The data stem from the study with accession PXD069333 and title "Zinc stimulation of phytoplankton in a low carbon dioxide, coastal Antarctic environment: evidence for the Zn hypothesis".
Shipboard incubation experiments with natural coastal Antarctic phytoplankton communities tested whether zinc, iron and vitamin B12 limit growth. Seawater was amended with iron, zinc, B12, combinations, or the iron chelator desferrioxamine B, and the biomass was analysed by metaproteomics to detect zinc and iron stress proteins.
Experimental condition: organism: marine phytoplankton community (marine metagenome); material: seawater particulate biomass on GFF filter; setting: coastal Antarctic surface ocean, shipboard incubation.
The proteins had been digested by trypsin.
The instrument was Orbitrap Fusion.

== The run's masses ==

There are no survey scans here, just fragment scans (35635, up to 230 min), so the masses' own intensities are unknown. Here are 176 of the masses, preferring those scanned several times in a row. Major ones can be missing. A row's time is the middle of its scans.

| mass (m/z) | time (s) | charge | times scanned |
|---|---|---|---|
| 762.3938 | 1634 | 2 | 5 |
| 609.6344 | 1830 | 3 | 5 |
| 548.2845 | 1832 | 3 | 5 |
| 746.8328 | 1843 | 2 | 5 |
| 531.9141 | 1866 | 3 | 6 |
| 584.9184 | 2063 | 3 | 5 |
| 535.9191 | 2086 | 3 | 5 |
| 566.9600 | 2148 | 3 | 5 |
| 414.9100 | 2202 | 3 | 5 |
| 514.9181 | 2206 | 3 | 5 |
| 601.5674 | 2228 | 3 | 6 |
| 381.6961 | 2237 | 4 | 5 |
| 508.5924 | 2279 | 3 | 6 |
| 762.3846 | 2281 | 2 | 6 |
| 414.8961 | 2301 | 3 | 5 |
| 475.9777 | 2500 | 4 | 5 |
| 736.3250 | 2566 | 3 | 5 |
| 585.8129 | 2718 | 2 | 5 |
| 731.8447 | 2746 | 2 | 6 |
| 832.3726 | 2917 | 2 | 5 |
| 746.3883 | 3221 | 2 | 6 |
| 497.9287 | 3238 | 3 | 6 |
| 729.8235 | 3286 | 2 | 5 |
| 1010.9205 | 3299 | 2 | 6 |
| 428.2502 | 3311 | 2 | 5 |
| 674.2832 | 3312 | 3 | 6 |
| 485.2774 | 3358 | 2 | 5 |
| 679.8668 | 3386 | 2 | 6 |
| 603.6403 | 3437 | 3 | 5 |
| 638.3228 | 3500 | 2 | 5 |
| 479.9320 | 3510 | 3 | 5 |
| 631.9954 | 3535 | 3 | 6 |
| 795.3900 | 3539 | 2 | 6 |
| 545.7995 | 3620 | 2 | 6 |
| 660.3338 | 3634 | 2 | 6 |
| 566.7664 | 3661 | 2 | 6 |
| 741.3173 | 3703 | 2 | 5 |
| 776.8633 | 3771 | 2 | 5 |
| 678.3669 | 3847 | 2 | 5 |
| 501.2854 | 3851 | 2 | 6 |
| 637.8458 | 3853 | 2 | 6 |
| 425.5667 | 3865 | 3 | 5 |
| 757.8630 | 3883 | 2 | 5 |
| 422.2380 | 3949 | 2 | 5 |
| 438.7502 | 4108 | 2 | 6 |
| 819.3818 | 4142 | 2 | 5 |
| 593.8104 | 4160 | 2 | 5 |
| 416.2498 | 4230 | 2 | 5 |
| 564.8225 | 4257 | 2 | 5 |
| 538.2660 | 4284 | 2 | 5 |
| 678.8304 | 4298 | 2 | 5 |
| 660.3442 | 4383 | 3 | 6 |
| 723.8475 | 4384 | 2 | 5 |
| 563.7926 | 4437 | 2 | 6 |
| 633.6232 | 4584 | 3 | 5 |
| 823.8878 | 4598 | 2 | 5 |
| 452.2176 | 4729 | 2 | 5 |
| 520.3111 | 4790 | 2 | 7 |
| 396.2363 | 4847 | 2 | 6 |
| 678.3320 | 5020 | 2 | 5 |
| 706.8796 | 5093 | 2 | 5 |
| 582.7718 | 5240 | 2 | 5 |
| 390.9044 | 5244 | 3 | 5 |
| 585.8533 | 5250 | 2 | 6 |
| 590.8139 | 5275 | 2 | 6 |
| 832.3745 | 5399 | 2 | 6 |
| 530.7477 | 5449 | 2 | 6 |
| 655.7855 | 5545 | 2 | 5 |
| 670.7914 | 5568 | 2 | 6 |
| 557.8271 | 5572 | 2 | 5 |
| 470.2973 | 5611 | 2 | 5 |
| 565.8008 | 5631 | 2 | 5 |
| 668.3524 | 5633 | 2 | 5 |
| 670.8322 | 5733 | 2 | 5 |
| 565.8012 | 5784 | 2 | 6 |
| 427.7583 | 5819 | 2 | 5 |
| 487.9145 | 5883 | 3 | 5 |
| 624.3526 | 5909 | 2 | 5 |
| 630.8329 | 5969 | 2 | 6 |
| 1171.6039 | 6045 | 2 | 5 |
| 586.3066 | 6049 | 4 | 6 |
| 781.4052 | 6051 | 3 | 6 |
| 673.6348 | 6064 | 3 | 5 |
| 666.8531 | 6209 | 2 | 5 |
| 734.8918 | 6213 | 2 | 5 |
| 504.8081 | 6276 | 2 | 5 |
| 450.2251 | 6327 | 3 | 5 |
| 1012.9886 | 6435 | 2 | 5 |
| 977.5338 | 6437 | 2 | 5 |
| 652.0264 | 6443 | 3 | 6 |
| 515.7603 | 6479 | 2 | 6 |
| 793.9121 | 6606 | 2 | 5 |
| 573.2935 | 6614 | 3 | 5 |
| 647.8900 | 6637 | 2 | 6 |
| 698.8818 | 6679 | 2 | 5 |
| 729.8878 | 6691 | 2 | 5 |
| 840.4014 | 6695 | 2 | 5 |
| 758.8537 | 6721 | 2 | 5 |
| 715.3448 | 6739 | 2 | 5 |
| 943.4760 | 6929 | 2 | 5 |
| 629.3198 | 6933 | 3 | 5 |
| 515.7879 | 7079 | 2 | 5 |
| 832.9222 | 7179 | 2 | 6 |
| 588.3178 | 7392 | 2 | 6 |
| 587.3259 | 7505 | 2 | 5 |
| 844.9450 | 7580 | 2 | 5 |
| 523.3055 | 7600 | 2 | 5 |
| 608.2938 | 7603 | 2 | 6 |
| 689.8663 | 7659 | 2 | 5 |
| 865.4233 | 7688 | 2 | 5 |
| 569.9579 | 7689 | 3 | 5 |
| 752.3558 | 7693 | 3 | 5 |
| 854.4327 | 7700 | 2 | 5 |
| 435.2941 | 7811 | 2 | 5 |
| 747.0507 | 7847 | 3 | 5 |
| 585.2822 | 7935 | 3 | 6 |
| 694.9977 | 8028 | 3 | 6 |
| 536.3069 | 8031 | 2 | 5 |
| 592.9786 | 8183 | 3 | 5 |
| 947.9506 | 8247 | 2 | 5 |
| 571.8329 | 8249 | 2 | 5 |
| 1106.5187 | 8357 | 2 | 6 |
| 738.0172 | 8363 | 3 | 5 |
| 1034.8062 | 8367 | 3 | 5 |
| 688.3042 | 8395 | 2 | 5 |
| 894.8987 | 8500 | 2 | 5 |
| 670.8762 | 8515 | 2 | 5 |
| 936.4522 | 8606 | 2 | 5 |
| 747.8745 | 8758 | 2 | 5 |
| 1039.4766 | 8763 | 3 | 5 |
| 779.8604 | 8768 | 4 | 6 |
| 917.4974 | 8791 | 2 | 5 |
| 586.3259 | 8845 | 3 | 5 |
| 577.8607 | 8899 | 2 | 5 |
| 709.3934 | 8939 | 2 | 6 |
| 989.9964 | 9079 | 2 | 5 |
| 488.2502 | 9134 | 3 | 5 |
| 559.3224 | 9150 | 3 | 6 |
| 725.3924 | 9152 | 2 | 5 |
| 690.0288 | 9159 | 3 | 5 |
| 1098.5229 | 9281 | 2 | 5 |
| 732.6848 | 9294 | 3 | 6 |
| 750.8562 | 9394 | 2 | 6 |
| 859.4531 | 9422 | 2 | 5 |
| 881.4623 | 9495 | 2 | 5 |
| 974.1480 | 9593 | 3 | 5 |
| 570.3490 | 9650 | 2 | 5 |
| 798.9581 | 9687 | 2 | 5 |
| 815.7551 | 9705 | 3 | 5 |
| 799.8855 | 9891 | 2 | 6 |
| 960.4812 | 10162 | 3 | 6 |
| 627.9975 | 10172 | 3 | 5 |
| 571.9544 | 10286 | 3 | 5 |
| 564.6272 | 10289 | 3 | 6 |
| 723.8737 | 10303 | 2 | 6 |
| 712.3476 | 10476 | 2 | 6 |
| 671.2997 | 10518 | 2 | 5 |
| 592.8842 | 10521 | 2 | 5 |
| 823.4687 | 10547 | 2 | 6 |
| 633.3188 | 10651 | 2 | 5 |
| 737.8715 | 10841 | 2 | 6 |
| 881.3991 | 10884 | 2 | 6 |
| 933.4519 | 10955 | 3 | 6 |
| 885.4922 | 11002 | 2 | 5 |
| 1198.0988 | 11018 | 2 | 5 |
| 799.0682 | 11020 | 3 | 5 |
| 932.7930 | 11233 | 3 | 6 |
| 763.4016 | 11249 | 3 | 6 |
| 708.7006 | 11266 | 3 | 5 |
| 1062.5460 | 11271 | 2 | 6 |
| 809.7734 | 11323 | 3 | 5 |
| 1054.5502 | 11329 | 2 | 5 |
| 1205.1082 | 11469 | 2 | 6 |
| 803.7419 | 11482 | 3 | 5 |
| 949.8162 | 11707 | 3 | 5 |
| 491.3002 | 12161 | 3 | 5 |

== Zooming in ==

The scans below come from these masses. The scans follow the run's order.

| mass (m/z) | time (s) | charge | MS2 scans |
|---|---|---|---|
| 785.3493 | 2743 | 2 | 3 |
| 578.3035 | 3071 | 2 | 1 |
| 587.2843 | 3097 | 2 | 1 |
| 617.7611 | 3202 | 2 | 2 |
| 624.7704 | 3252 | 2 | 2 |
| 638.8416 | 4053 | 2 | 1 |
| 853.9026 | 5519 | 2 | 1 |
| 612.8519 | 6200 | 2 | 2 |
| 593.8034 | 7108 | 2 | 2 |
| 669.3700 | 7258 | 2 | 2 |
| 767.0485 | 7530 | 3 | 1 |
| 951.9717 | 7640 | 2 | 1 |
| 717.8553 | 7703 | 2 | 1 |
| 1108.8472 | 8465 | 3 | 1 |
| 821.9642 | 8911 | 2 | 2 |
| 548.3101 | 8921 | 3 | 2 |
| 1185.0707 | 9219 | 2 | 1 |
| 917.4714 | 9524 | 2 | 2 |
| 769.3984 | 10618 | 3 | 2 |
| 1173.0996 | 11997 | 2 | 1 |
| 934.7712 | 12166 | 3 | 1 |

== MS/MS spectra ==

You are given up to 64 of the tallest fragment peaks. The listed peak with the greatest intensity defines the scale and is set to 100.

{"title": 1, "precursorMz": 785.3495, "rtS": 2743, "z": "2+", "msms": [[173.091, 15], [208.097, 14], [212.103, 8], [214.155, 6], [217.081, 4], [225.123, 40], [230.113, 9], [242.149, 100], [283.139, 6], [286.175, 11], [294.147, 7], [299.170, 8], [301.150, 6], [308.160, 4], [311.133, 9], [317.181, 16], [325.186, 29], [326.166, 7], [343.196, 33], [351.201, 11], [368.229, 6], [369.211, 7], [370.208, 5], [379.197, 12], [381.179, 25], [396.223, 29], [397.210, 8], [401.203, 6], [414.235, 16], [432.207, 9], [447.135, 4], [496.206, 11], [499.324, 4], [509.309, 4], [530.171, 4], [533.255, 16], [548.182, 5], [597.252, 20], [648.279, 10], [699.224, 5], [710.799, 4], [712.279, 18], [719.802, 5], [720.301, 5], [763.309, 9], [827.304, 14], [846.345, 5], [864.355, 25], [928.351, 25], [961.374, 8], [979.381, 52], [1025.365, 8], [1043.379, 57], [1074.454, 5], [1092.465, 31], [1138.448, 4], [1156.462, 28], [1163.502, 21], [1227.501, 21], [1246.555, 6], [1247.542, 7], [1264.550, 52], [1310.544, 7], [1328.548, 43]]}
Candidates, best first: {"LQTAIDTDDTDSM(ox)K": "99%"}
Fragment ions: 294.147 -> y2+ +M(ox)K, 381.179 -> y3+ +S, 496.206 -> y4+ +D, 597.252 -> y5+ +T, 712.279 -> y6+ +D, 827.304 -> y7+ +D, 928.351 -> y8+ +T, 1043.379 -> y9+ +D, 1156.462 -> y10+ +I, 1227.501 -> y11+ +A, 1328.548 -> y12+ +T, 242.149 -> b2+ +LQ, 343.196 -> b3+ +T, 414.235 -> b4+ +A, 317.181 -> y3-CH4SO+, 432.207 -> y4-CH4SO+, 533.255 -> y5-CH4SO+, 648.279 -> y6-CH4SO+, 763.309 -> y7-CH4SO+, 864.355 -> y8-CH4SO+, 979.381 -> y9-CH4SO+, 1025.365 -> y9-H2O+, 1092.465 -> y10-CH4SO+, 1138.448 -> y10-H2O+, 1163.502 -> y11-CH4SO+, 1264.550 -> y12-CH4SO+, 1310.544 -> y12-H2O+, 719.802 -> y13-H2O++, 225.123 -> b2-NH3+, 325.186 -> b3-H2O+, 326.166 -> b3-NH3+, 396.223 -> b4-H2O+, 397.210 -> b4-NH3+, 509.309 -> b5-H2O+, 214.155 -> a2+, 173.091 -> TA internal, 212.103 -> QT-H2O internal, 217.081 -> DT internal, 230.113 -> QT internal, 283.139 -> QTA-H2O internal, 286.175 -> TAI internal, 301.150 -> QTA internal, 401.203 -> TAID internal, 447.135 -> DTDD internal, 720.301 -> y13-H2O++ isotope

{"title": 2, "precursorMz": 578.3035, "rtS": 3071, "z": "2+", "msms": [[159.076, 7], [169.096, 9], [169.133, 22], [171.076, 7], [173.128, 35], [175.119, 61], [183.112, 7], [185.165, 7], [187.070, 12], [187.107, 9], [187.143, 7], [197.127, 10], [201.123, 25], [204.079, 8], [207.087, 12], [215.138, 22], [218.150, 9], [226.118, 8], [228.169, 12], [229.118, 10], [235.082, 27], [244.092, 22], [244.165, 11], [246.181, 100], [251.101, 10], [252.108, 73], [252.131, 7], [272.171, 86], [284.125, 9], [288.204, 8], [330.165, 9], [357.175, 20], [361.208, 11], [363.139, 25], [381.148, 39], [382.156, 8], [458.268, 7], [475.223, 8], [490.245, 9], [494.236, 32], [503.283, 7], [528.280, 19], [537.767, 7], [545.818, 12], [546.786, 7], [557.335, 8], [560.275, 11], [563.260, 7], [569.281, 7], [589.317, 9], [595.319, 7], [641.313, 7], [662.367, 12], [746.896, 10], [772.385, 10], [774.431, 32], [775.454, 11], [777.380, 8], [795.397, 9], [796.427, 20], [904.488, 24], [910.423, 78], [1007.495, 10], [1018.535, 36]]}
Candidates, best first: {"HNEISTLDVK": "99%"}
Fragment ions: 246.181 -> y2+ +VK, 361.208 -> y3+ +D, 662.367 -> y6+ +STL, 775.454 -> y7+ +I, 904.488 -> y8+ +E, 1018.535 -> y9+ +N, 252.108 -> b2+ +HN, 381.148 -> b3+ +E, 494.236 -> b4+ +I, 795.397 -> b7+ +STL, 910.423 -> b8+ +D, 228.169 -> y2-H2O+, 235.082 -> b2-NH3+, 363.139 -> b3-H2O+, 563.260 -> b5-H2O+, 777.380 -> b7-H2O+, 173.128 -> IS-CO internal, 183.112 -> IS-H2O internal, 187.143 -> TL-CO internal, 197.127 -> TL-H2O internal, 201.123 -> IS internal, 215.138 -> TL internal, 229.118 -> LD internal, 244.092 -> NE internal, 330.165 -> EIS internal, 357.175 -> NEI internal

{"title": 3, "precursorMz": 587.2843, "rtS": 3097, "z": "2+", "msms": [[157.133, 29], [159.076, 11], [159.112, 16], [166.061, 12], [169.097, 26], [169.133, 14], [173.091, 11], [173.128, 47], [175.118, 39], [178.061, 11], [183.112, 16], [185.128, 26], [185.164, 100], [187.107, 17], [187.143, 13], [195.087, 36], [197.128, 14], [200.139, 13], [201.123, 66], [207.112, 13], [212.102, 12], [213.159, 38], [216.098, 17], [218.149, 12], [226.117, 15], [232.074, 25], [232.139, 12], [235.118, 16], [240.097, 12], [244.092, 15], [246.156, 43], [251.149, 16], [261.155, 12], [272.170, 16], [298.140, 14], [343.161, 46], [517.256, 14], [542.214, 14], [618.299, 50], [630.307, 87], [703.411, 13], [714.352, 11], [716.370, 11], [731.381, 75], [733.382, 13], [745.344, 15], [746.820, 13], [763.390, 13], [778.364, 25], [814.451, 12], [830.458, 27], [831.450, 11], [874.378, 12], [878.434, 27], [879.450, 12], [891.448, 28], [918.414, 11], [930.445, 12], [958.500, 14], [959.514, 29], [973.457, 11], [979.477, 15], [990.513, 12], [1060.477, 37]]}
Candidates, best first: unknown

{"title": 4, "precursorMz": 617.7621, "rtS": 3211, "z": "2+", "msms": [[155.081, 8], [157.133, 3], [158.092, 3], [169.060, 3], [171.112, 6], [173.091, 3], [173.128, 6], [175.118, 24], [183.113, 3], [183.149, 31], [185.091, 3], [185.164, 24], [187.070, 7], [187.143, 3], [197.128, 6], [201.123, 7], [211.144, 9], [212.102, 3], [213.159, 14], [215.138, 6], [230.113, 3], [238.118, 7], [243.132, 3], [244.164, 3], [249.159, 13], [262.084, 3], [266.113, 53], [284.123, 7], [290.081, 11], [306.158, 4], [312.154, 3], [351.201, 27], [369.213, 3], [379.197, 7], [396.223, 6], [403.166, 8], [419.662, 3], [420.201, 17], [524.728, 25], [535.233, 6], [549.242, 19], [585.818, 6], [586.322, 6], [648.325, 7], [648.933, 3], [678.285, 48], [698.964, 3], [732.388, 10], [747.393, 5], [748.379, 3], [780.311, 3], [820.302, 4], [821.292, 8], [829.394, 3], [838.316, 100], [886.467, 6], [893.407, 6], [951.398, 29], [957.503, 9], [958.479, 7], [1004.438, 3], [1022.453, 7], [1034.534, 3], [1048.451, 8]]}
Candidates, best first: {"EGPLC(cam)EENMR": "99%"}
Fragment ions: 175.118 -> y1+ +R, 306.158 -> y2+ +M, 420.201 -> y3+ +N, 549.242 -> y4+ +E, 678.285 -> y5+ +E, 838.316 -> y6+ +C(cam), 419.662 -> y6++, 951.398 -> y7+ +L, 1048.451 -> y8+ +P, 524.728 -> y8++, 187.070 -> b2+ +EG, 284.123 -> b3+ +P, 158.092 -> y1-NH3+, 820.302 -> y6-H2O+, 821.292 -> y6-NH3+, 169.060 -> b2-H2O+, 266.113 -> b3-H2O+, 379.197 -> b4-H2O+, 155.081 -> GP internal, 183.149 -> PL-CO internal, 211.144 -> PL internal, 262.084 -> C(cam)E-CO internal, 290.081 -> C(cam)E internal, 403.166 -> LC(cam)E internal

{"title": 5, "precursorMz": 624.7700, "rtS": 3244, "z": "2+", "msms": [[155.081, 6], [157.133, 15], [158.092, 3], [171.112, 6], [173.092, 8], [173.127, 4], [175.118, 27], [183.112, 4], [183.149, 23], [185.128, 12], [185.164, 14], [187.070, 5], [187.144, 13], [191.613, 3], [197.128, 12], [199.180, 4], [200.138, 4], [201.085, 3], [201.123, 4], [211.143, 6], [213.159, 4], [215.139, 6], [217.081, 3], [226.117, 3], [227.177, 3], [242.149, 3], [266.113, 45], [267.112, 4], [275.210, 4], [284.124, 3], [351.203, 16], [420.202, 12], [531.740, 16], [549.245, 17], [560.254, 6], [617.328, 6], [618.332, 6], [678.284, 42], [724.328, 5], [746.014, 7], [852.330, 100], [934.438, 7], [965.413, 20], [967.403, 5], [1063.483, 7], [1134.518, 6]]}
Compared with scan 4, this peptide measures about 14.02 Da heavier. The peaks in common include scan 4's b2+, b3+, y1+, y3+, y4+ and y5+. Moved by the same mass, divided by the ion's charge: that scan's y6+ to 852.330, y7+ to 965.413, y8++ to 531.740.
Candidates, best first: {"EGPLC(pam)EENMR": "90%"}
Fragment ions: 175.118 -> y1+ +R, 420.202 -> y3+ +NM, 549.245 -> y4+ +E, 678.284 -> y5+ +E, 852.330 -> y6+ +C(pam), 965.413 -> y7+ +L, 531.740 -> y8++ +P, 560.254 -> y9++ +G, 187.070 -> b2+ +EG, 284.124 -> b3+ +P, 158.092 -> y1-NH3+, 266.113 -> b3-H2O+, 155.081 -> GP internal, 183.149 -> PL-CO internal, 211.143 -> PL internal

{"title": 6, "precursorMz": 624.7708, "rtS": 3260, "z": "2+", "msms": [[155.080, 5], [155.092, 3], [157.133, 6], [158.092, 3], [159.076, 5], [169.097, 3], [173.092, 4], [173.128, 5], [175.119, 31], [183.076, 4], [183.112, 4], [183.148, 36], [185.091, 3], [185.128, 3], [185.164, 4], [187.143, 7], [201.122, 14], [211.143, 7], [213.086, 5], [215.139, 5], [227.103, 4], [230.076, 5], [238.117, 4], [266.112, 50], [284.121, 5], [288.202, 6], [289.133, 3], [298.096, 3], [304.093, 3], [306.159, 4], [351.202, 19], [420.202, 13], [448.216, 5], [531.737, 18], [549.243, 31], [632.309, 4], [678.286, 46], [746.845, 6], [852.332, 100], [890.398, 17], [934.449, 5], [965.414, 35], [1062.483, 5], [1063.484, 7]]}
Same precursor as scan 5 and at about the same time. The peaks in common include scan 5's b3+, y1+, y3+, y4+, y5+, y6+, y7+ and y8++.
Candidates, best first: {"EGPLC(pam)EENMR": "90%"}
Fragment ions: 175.119 -> y1+ +R, 306.159 -> y2+ +M, 420.202 -> y3+ +N, 549.243 -> y4+ +E, 678.286 -> y5+ +E, 852.332 -> y6+ +C(pam), 965.414 -> y7+ +L, 531.737 -> y8++ +P, 284.121 -> b3+ +EGP, 158.092 -> y1-NH3+, 289.133 -> y2-NH3+, 266.112 -> b3-H2O+, 159.076 -> a2+, 155.080 -> GP internal, 183.148 -> PL-CO internal, 211.143 -> PL internal, 304.093 -> C(pam)E internal

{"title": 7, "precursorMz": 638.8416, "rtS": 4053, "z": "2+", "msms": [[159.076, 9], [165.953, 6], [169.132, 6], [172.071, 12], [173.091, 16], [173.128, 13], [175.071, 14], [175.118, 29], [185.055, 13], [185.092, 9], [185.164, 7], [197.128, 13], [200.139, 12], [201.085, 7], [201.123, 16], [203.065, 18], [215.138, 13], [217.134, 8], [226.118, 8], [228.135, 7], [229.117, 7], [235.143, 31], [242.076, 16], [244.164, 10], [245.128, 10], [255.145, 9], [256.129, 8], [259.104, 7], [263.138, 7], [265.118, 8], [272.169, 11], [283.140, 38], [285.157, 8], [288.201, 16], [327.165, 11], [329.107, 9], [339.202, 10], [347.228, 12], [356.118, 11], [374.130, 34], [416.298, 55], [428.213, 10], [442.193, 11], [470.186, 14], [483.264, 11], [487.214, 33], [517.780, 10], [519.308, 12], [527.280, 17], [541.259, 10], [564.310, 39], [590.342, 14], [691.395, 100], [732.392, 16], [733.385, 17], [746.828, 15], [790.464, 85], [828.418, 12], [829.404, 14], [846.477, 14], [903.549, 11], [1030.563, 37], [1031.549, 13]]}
Candidates, best first: {"DSGNLVTATATVK": "99%"}
Fragment ions: 347.228 -> y3+ +TVK, 519.308 -> y5+ +TA, 590.342 -> y6+ +A, 691.395 -> y7+ +T, 790.464 -> y8+ +V, 903.549 -> y9+ +L, 203.065 -> b2+ +DS, 374.130 -> b4+ +GN, 487.214 -> b5+ +L, 185.055 -> b2-H2O+, 242.076 -> b3-H2O+, 356.118 -> b4-H2O+, 470.186 -> b5-NH3+, 175.071 -> a2+, 259.104 -> SGN internal, 285.157 -> GNL internal

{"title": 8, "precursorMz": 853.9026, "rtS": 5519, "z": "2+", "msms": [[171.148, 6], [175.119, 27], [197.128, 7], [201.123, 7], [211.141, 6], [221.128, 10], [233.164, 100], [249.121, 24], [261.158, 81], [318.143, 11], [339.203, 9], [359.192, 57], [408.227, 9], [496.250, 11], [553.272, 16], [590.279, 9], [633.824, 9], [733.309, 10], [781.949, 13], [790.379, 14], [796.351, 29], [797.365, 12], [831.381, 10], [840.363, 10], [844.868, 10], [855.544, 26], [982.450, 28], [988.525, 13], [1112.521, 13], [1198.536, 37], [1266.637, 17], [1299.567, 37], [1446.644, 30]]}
Candidates, best first: {"FLFTSESVNEGHPDK": "99%"}
Fragment ions: 359.192 -> y3+ +PDK, 496.250 -> y4+ +H, 553.272 -> y5+ +G, 796.351 -> y7+ +NE, 982.450 -> y9+ +SV, 1198.536 -> y11+ +SE, 1299.567 -> y12+ +T, 1446.644 -> y13+ +F, 261.158 -> b2+ +FL, 408.227 -> b3+ +F, 233.164 -> a2+, 221.128 -> FT-CO internal, 249.121 -> FT internal

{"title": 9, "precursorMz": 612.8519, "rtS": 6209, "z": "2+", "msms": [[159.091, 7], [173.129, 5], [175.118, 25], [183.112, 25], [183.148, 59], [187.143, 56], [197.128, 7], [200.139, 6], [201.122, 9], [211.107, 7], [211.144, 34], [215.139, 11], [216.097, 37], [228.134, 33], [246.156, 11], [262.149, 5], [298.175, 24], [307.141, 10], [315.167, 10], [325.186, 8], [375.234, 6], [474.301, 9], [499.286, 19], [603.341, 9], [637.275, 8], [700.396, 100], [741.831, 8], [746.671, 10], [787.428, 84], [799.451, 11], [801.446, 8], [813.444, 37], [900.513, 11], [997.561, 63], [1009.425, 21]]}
Candidates, best first: {"LNPLSPEVISR": "99%"}
Fragment ions: 175.118 -> y1+ +R, 262.149 -> y2+ +S, 375.234 -> y3+ +I, 474.301 -> y4+ +V, 603.341 -> y5+ +E, 700.396 -> y6+ +P, 787.428 -> y7+ +S, 900.513 -> y8+ +L, 997.561 -> y9+ +P, 499.286 -> y9++, 228.134 -> b2+ +LN, 325.186 -> b3+ +P, 211.107 -> b2-NH3+, 200.139 -> a2+, 173.129 -> LS-CO internal, 183.112 -> LS-H2O internal, 183.148 -> PL-CO internal, 201.122 -> LS internal, 211.144 -> PL internal, 298.175 -> PLS internal

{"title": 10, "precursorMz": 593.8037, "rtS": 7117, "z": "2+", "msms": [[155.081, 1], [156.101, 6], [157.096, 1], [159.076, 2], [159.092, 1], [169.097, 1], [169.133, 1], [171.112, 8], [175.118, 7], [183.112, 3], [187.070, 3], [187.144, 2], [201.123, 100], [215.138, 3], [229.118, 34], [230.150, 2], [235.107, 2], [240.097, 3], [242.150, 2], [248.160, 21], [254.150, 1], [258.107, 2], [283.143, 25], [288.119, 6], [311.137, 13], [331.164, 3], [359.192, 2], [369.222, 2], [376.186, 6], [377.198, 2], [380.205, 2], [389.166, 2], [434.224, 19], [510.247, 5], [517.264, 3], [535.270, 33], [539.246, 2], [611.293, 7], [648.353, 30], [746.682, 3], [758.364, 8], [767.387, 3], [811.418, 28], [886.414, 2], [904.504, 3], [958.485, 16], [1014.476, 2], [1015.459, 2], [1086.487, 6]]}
Candidates, best first: {"DIFYITGESK(me)": "65%", "anything else": "35%"}
Fragment ions: 248.160 -> y2+ +SK(me), 377.198 -> y3+ +E, 434.224 -> y4+ +G, 535.270 -> y5+ +T, 648.353 -> y6+ +I, 811.418 -> y7+ +Y, 958.485 -> y8+ +F, 229.118 -> b2+ +DI, 376.186 -> b3+ +F, 539.246 -> b4+ +Y, 230.150 -> y2-H2O+, 359.192 -> y3-H2O+, 517.264 -> y5-H2O+, 201.123 -> a2+, 159.076 -> TG internal, 187.070 -> GE internal, 187.144 -> IT-CO internal, 215.138 -> IT internal, 283.143 -> FY-CO internal, 288.119 -> TGE internal, 311.137 -> FY internal

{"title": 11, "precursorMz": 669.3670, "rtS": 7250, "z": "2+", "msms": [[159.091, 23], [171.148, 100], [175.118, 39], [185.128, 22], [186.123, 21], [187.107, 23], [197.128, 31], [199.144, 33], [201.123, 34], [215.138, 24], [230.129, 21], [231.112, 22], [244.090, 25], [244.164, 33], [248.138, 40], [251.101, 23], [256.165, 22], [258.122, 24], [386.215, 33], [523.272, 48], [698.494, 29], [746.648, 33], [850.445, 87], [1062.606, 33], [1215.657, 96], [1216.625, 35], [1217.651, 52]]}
Candidates, best first: unidentified

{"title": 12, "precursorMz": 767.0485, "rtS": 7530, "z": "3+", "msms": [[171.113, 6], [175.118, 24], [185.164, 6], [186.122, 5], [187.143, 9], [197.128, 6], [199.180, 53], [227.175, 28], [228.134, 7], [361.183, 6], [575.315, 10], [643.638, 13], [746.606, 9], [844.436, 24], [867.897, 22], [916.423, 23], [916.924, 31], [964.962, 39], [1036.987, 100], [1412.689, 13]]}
Candidates, best first: {"LIGSPPGYVGYDQGGQLTEAVR with a sodium ion in place of a proton (+21.982 Da); the site is not settled": "40%", "anything else": "60%"}
Fragment ions: 175.118 -> y1+ +R, 575.315 -> y5+, 867.897 -> y16++, 916.423 -> y17++ +P, 964.962 -> y18++ +P, 1036.987 -> y20++ +GS, 227.175 -> b2+ +LI, 199.180 -> a2+, 171.113 -> IG internal, 916.924 -> y17++ isotope

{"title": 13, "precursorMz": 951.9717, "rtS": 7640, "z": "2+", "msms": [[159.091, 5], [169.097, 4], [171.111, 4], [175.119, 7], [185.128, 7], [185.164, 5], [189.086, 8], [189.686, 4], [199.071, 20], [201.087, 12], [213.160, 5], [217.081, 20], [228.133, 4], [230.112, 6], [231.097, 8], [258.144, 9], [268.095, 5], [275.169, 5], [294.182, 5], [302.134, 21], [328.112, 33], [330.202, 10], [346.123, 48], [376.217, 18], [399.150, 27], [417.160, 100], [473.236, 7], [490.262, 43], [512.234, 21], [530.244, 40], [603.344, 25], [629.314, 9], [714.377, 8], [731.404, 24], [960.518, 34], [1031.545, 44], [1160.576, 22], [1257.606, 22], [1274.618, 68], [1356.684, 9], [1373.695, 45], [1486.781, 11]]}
Candidates, best first: {"DTEALVNEATQQLNTQK": "99%"}
Fragment ions: 275.169 -> y2+ +QK, 376.217 -> y3+ +T, 490.262 -> y4+ +N, 603.344 -> y5+ +L, 731.404 -> y6+ +Q, 960.518 -> y8+ +TQ, 1031.545 -> y9+ +A, 1160.576 -> y10+ +E, 1274.618 -> y11+ +N, 1373.695 -> y12+ +V, 1486.781 -> y13+ +L, 217.081 -> b2+ +DT, 346.123 -> b3+ +E, 417.160 -> b4+ +A, 530.244 -> b5+ +L, 629.314 -> b6+ +V, 258.144 -> y2-NH3+, 473.236 -> y4-NH3+, 714.377 -> y6-NH3+, 1257.606 -> y11-NH3+, 1356.684 -> y12-NH3+, 199.071 -> b2-H2O+, 328.112 -> b3-H2O+, 399.150 -> b4-H2O+, 512.234 -> b5-H2O+, 189.086 -> a2+, 185.128 -> AL internal, 185.164 -> LV-CO internal, 201.087 -> EA internal, 213.160 -> LV internal, 228.133 -> LN internal, 230.112 -> TQ internal, 231.097 -> TE internal, 302.134 -> TEA internal

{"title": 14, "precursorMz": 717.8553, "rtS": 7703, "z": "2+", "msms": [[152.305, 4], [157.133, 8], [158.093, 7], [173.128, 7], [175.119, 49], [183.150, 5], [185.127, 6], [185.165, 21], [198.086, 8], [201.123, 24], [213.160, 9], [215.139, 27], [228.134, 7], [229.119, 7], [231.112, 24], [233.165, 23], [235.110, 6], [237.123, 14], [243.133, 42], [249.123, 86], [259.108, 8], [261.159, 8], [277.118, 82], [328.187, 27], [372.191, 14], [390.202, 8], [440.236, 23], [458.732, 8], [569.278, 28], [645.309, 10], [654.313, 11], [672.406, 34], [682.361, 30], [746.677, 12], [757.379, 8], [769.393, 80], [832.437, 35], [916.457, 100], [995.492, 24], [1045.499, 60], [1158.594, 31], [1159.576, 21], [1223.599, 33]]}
Candidates, best first: {"EFLEFSLEQHR": "99%"}
Fragment ions: 175.119 -> y1+ +R, 440.236 -> y3+ +QH, 569.278 -> y4+ +E, 682.361 -> y5+ +L, 769.393 -> y6+ +S, 916.457 -> y7+ +F, 458.732 -> y7++, 1045.499 -> y8+ +E, 1158.594 -> y9+ +L, 277.118 -> b2+ +EF, 390.202 -> b3+ +L, 158.093 -> y1-NH3+, 259.108 -> b2-H2O+, 372.191 -> b3-H2O+, 249.123 -> a2+, 173.128 -> SL-CO internal, 201.123 -> SL internal, 215.139 -> LE-CO internal, 233.165 -> FL-CO internal, 243.133 -> LE internal, 261.159 -> FL internal

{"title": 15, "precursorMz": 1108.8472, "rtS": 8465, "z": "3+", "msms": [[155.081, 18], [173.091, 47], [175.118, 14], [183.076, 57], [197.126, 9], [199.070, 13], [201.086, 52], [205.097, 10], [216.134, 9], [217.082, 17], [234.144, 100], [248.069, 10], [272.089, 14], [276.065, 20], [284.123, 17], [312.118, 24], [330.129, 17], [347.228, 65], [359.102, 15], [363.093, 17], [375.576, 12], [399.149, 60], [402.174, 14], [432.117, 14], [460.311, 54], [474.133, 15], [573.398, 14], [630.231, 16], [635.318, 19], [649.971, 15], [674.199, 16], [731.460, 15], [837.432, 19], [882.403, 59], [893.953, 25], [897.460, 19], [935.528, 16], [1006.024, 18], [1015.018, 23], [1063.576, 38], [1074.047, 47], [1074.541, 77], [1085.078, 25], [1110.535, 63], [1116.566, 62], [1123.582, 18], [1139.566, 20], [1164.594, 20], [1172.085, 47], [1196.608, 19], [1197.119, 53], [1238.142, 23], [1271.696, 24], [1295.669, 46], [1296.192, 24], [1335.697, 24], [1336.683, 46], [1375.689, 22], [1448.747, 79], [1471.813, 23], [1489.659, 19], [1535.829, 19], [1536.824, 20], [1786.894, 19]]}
Candidates, best first: {"EAEGC(cam)DC(cam)LQGFQLC(cam)HSLGGGTGAGMGTLLISK": "60%", "anything else": "40%"}
Fragment ions: 234.144 -> y2+ +SK, 347.228 -> y3+ +I, 460.311 -> y4+ +L, 573.398 -> y5+ +L, 731.460 -> y7+ +GT, 201.086 -> b2+ +EA, 330.129 -> b3+ +E, 1489.659 -> b29++, 216.134 -> y2-H2O+, 183.076 -> b2-H2O+, 312.118 -> b3-H2O+, 173.091 -> a2+

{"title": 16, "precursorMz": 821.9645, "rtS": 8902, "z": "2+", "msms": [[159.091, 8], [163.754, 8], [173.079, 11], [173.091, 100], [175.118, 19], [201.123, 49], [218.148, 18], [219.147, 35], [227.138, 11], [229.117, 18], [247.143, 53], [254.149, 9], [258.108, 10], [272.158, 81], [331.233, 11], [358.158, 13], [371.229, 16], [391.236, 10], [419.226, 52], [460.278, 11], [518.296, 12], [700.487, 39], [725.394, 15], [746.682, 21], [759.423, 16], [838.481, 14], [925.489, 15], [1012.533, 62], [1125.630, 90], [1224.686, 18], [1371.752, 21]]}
Candidates, best first: {"TAVFVLSSLHQLEAK": "99%"}
Fragment ions: 218.148 -> y2+ +AK, 460.278 -> y4+ +LE, 725.394 -> y6+ +HQ, 838.481 -> y7+ +L, 925.489 -> y8+ +S, 1012.533 -> y9+ +S, 1125.630 -> y10+ +L, 1224.686 -> y11+ +V, 1371.752 -> y12+ +F, 173.091 -> b2+ +TA, 272.158 -> b3+ +V, 419.226 -> b4+ +F, 518.296 -> b5+ +V, 201.123 -> y2-NH3+, 254.149 -> b3-H2O+, 219.147 -> VF-CO internal, 247.143 -> VF internal

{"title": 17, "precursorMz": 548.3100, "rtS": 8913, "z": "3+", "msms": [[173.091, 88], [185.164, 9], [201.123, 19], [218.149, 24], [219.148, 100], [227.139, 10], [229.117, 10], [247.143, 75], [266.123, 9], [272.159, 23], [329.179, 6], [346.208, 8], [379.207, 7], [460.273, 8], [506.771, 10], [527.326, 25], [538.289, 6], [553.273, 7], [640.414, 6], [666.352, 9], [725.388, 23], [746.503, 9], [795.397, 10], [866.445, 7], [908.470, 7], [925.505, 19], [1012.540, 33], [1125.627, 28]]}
The same neutral mass as scan 16, in a different charge state and at about the same time. The peaks in common include that scan's b2+, b3+, y2+, y4+, y6+, y8+, y9+ and y10+.
Candidates, best first: {"TAVFVLSSLHQLEAK": "99%"}
Fragment ions: 218.149 -> y2+ +AK, 460.273 -> y4+ +LE, 725.388 -> y6+ +HQ, 925.505 -> y8+ +SL, 1012.540 -> y9+ +S, 506.771 -> y9++, 1125.627 -> y10+ +L, 173.091 -> b2+ +TA, 272.159 -> b3+ +V, 201.123 -> y2-NH3+, 329.179 -> y3-H2O+, 908.470 -> y8-NH3+, 219.148 -> VF-CO internal, 247.143 -> VF internal, 266.123 -> HQ internal, 346.208 -> VFV internal, 379.207 -> LHQ internal

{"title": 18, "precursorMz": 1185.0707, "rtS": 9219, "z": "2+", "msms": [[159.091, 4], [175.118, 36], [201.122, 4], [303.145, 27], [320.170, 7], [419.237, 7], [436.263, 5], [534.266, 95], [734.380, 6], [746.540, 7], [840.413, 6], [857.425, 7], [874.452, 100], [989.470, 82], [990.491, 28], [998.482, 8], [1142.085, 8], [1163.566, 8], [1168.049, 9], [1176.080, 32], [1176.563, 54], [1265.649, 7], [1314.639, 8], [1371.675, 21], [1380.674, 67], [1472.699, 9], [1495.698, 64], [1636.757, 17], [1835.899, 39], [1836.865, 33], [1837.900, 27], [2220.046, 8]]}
Candidates, best first: {"YRVDSLYTGPLDDQWANSIR": "90%"}
Fragment ions: 175.118 -> y1+ +R, 874.452 -> y7+, 989.470 -> y8+ +D, 1314.639 -> y11+ +PLD, 1371.675 -> y12+ +G, 1472.699 -> y13+ +T, 1835.899 -> y16+ +SLY, 320.170 -> b2+ +YR, 419.237 -> b3+ +V, 534.266 -> b4+ +D, 734.380 -> b6+ +SL, 998.482 -> b8+ +YT, 1265.649 -> b11+ +GPL, 1380.674 -> b12+ +D, 1495.698 -> b13+ +D, 857.425 -> y7-NH3+, 303.145 -> b2-NH3+, 1176.080 -> prec-H2O++, 1176.563 -> prec-NH3++, 201.122 -> SL internal, 159.091 -> Imm-W

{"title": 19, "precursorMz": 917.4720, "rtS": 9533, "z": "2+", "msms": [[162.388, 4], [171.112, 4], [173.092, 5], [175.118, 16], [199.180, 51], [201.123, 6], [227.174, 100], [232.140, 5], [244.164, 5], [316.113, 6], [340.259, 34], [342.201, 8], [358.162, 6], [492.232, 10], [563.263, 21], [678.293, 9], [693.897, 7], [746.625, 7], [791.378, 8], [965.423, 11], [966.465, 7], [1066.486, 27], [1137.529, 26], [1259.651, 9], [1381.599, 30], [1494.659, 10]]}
Candidates, best first: {"ILLLDEATSSLDAESEK": "99%"}
Fragment ions: 492.232 -> y4+, 563.263 -> y5+ +A, 678.293 -> y6+ +D, 791.378 -> y7+ +L, 1066.486 -> y10+ +TSS, 1137.529 -> y11+ +A, 1381.599 -> y13+ +DE, 1494.659 -> y14+ +L, 227.174 -> b2+ +IL, 340.259 -> b3+ +L, 199.180 -> a2+, 173.092 -> AT internal, 201.123 -> SL internal, 316.113 -> DEA internal, 342.201 -> LLD internal, 358.162 -> LDE internal

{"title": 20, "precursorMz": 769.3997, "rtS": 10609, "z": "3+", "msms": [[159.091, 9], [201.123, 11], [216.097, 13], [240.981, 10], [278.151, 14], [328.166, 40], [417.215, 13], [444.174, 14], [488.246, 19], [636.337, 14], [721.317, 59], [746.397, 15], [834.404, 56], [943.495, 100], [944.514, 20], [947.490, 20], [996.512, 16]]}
Candidates, best first: {"TNVERPVFPFTAIIGQEEMK": "90%"}
Fragment ions: 278.151 -> y2+ +MK, 721.317 -> y6+, 834.404 -> y7+ +I, 947.490 -> y8+ +I, 996.512 -> y17++, 216.097 -> b2+ +TN, 943.495 -> b8+, 417.215 -> PFTA internal, 444.174 -> GQEE internal

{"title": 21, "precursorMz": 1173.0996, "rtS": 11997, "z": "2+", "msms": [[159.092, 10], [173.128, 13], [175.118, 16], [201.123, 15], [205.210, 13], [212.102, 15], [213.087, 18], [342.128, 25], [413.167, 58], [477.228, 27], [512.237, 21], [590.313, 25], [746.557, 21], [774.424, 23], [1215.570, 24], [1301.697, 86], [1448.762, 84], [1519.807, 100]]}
Candidates, best first: {"SINPDEAVAFGATVQAAILSGADK": "90%"}
Fragment ions: 477.228 -> y5+, 590.313 -> y6+ +L, 774.424 -> y8+ +AI, 1301.697 -> y14+, 1448.762 -> y15+ +F, 1519.807 -> y16+ +A, 201.123 -> b2+ +SI, 173.128 -> a2+, 212.102 -> NP internal, 213.087 -> PD internal, 342.128 -> PDE internal, 413.167 -> PDEA internal

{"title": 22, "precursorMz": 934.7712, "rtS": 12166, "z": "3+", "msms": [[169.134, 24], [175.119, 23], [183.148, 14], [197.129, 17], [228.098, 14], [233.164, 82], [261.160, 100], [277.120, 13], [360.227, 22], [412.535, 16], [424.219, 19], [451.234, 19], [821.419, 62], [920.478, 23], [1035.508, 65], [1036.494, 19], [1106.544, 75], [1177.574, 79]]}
Candidates, best first: {"LFVPATC(cam)DASSNFGSAAADVEQLFER": "90%"}
Fragment ions: 175.119 -> y1+ +R, 451.234 -> y3+ +FE, 821.419 -> y6+ +EQL, 920.478 -> y7+ +V, 1035.508 -> y8+ +D, 1106.544 -> y9+ +A, 1177.574 -> y10+ +A, 261.160 -> b2+ +LF, 360.227 -> b3+ +V, 233.164 -> a2+, 169.134 -> VP-CO internal, 197.129 -> VP internal, 277.120 -> FE internal

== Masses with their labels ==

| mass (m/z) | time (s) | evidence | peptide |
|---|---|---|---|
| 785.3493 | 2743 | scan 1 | LQTAIDTDDTDSM(ox)K |
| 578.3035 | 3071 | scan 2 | HNEISTLDVK |
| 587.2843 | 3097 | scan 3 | no label |
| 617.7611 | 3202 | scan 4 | EGPLC(cam)EENMR |
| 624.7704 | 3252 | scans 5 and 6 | EGPLC(pam)EENMR |
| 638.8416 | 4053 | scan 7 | DSGNLVTATATVK |
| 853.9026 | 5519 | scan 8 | FLFTSESVNEGHPDK |
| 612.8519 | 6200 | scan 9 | LNPLSPEVISR |
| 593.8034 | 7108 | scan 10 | DIFYITGESK(me) (uncertain) |
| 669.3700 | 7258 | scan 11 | no label |
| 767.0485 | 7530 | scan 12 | LIGSPPGYVGYDQGGQLTEAVR with a sodium ion in place of a proton (+21.982 Da); the site is not settled (only a guess) |
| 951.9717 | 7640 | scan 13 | DTEALVNEATQQLNTQK |
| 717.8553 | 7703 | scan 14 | EFLEFSLEQHR |
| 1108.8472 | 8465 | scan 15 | EAEGC(cam)DC(cam)LQGFQLC(cam)HSLGGGTGAGMGTLLISK (uncertain) |
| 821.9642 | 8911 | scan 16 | TAVFVLSSLHQLEAK |
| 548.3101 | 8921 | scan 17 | TAVFVLSSLHQLEAK |
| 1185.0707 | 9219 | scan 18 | YRVDSLYTGPLDDQWANSIR |
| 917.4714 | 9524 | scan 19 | ILLLDEATSSLDAESEK |
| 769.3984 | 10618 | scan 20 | TNVERPVFPFTAIIGQEEMK |
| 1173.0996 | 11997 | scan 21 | SINPDEAVAFGATVQAAILSGADK |
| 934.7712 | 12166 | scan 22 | LFVPATC(cam)DASSNFGSAAADVEQLFER |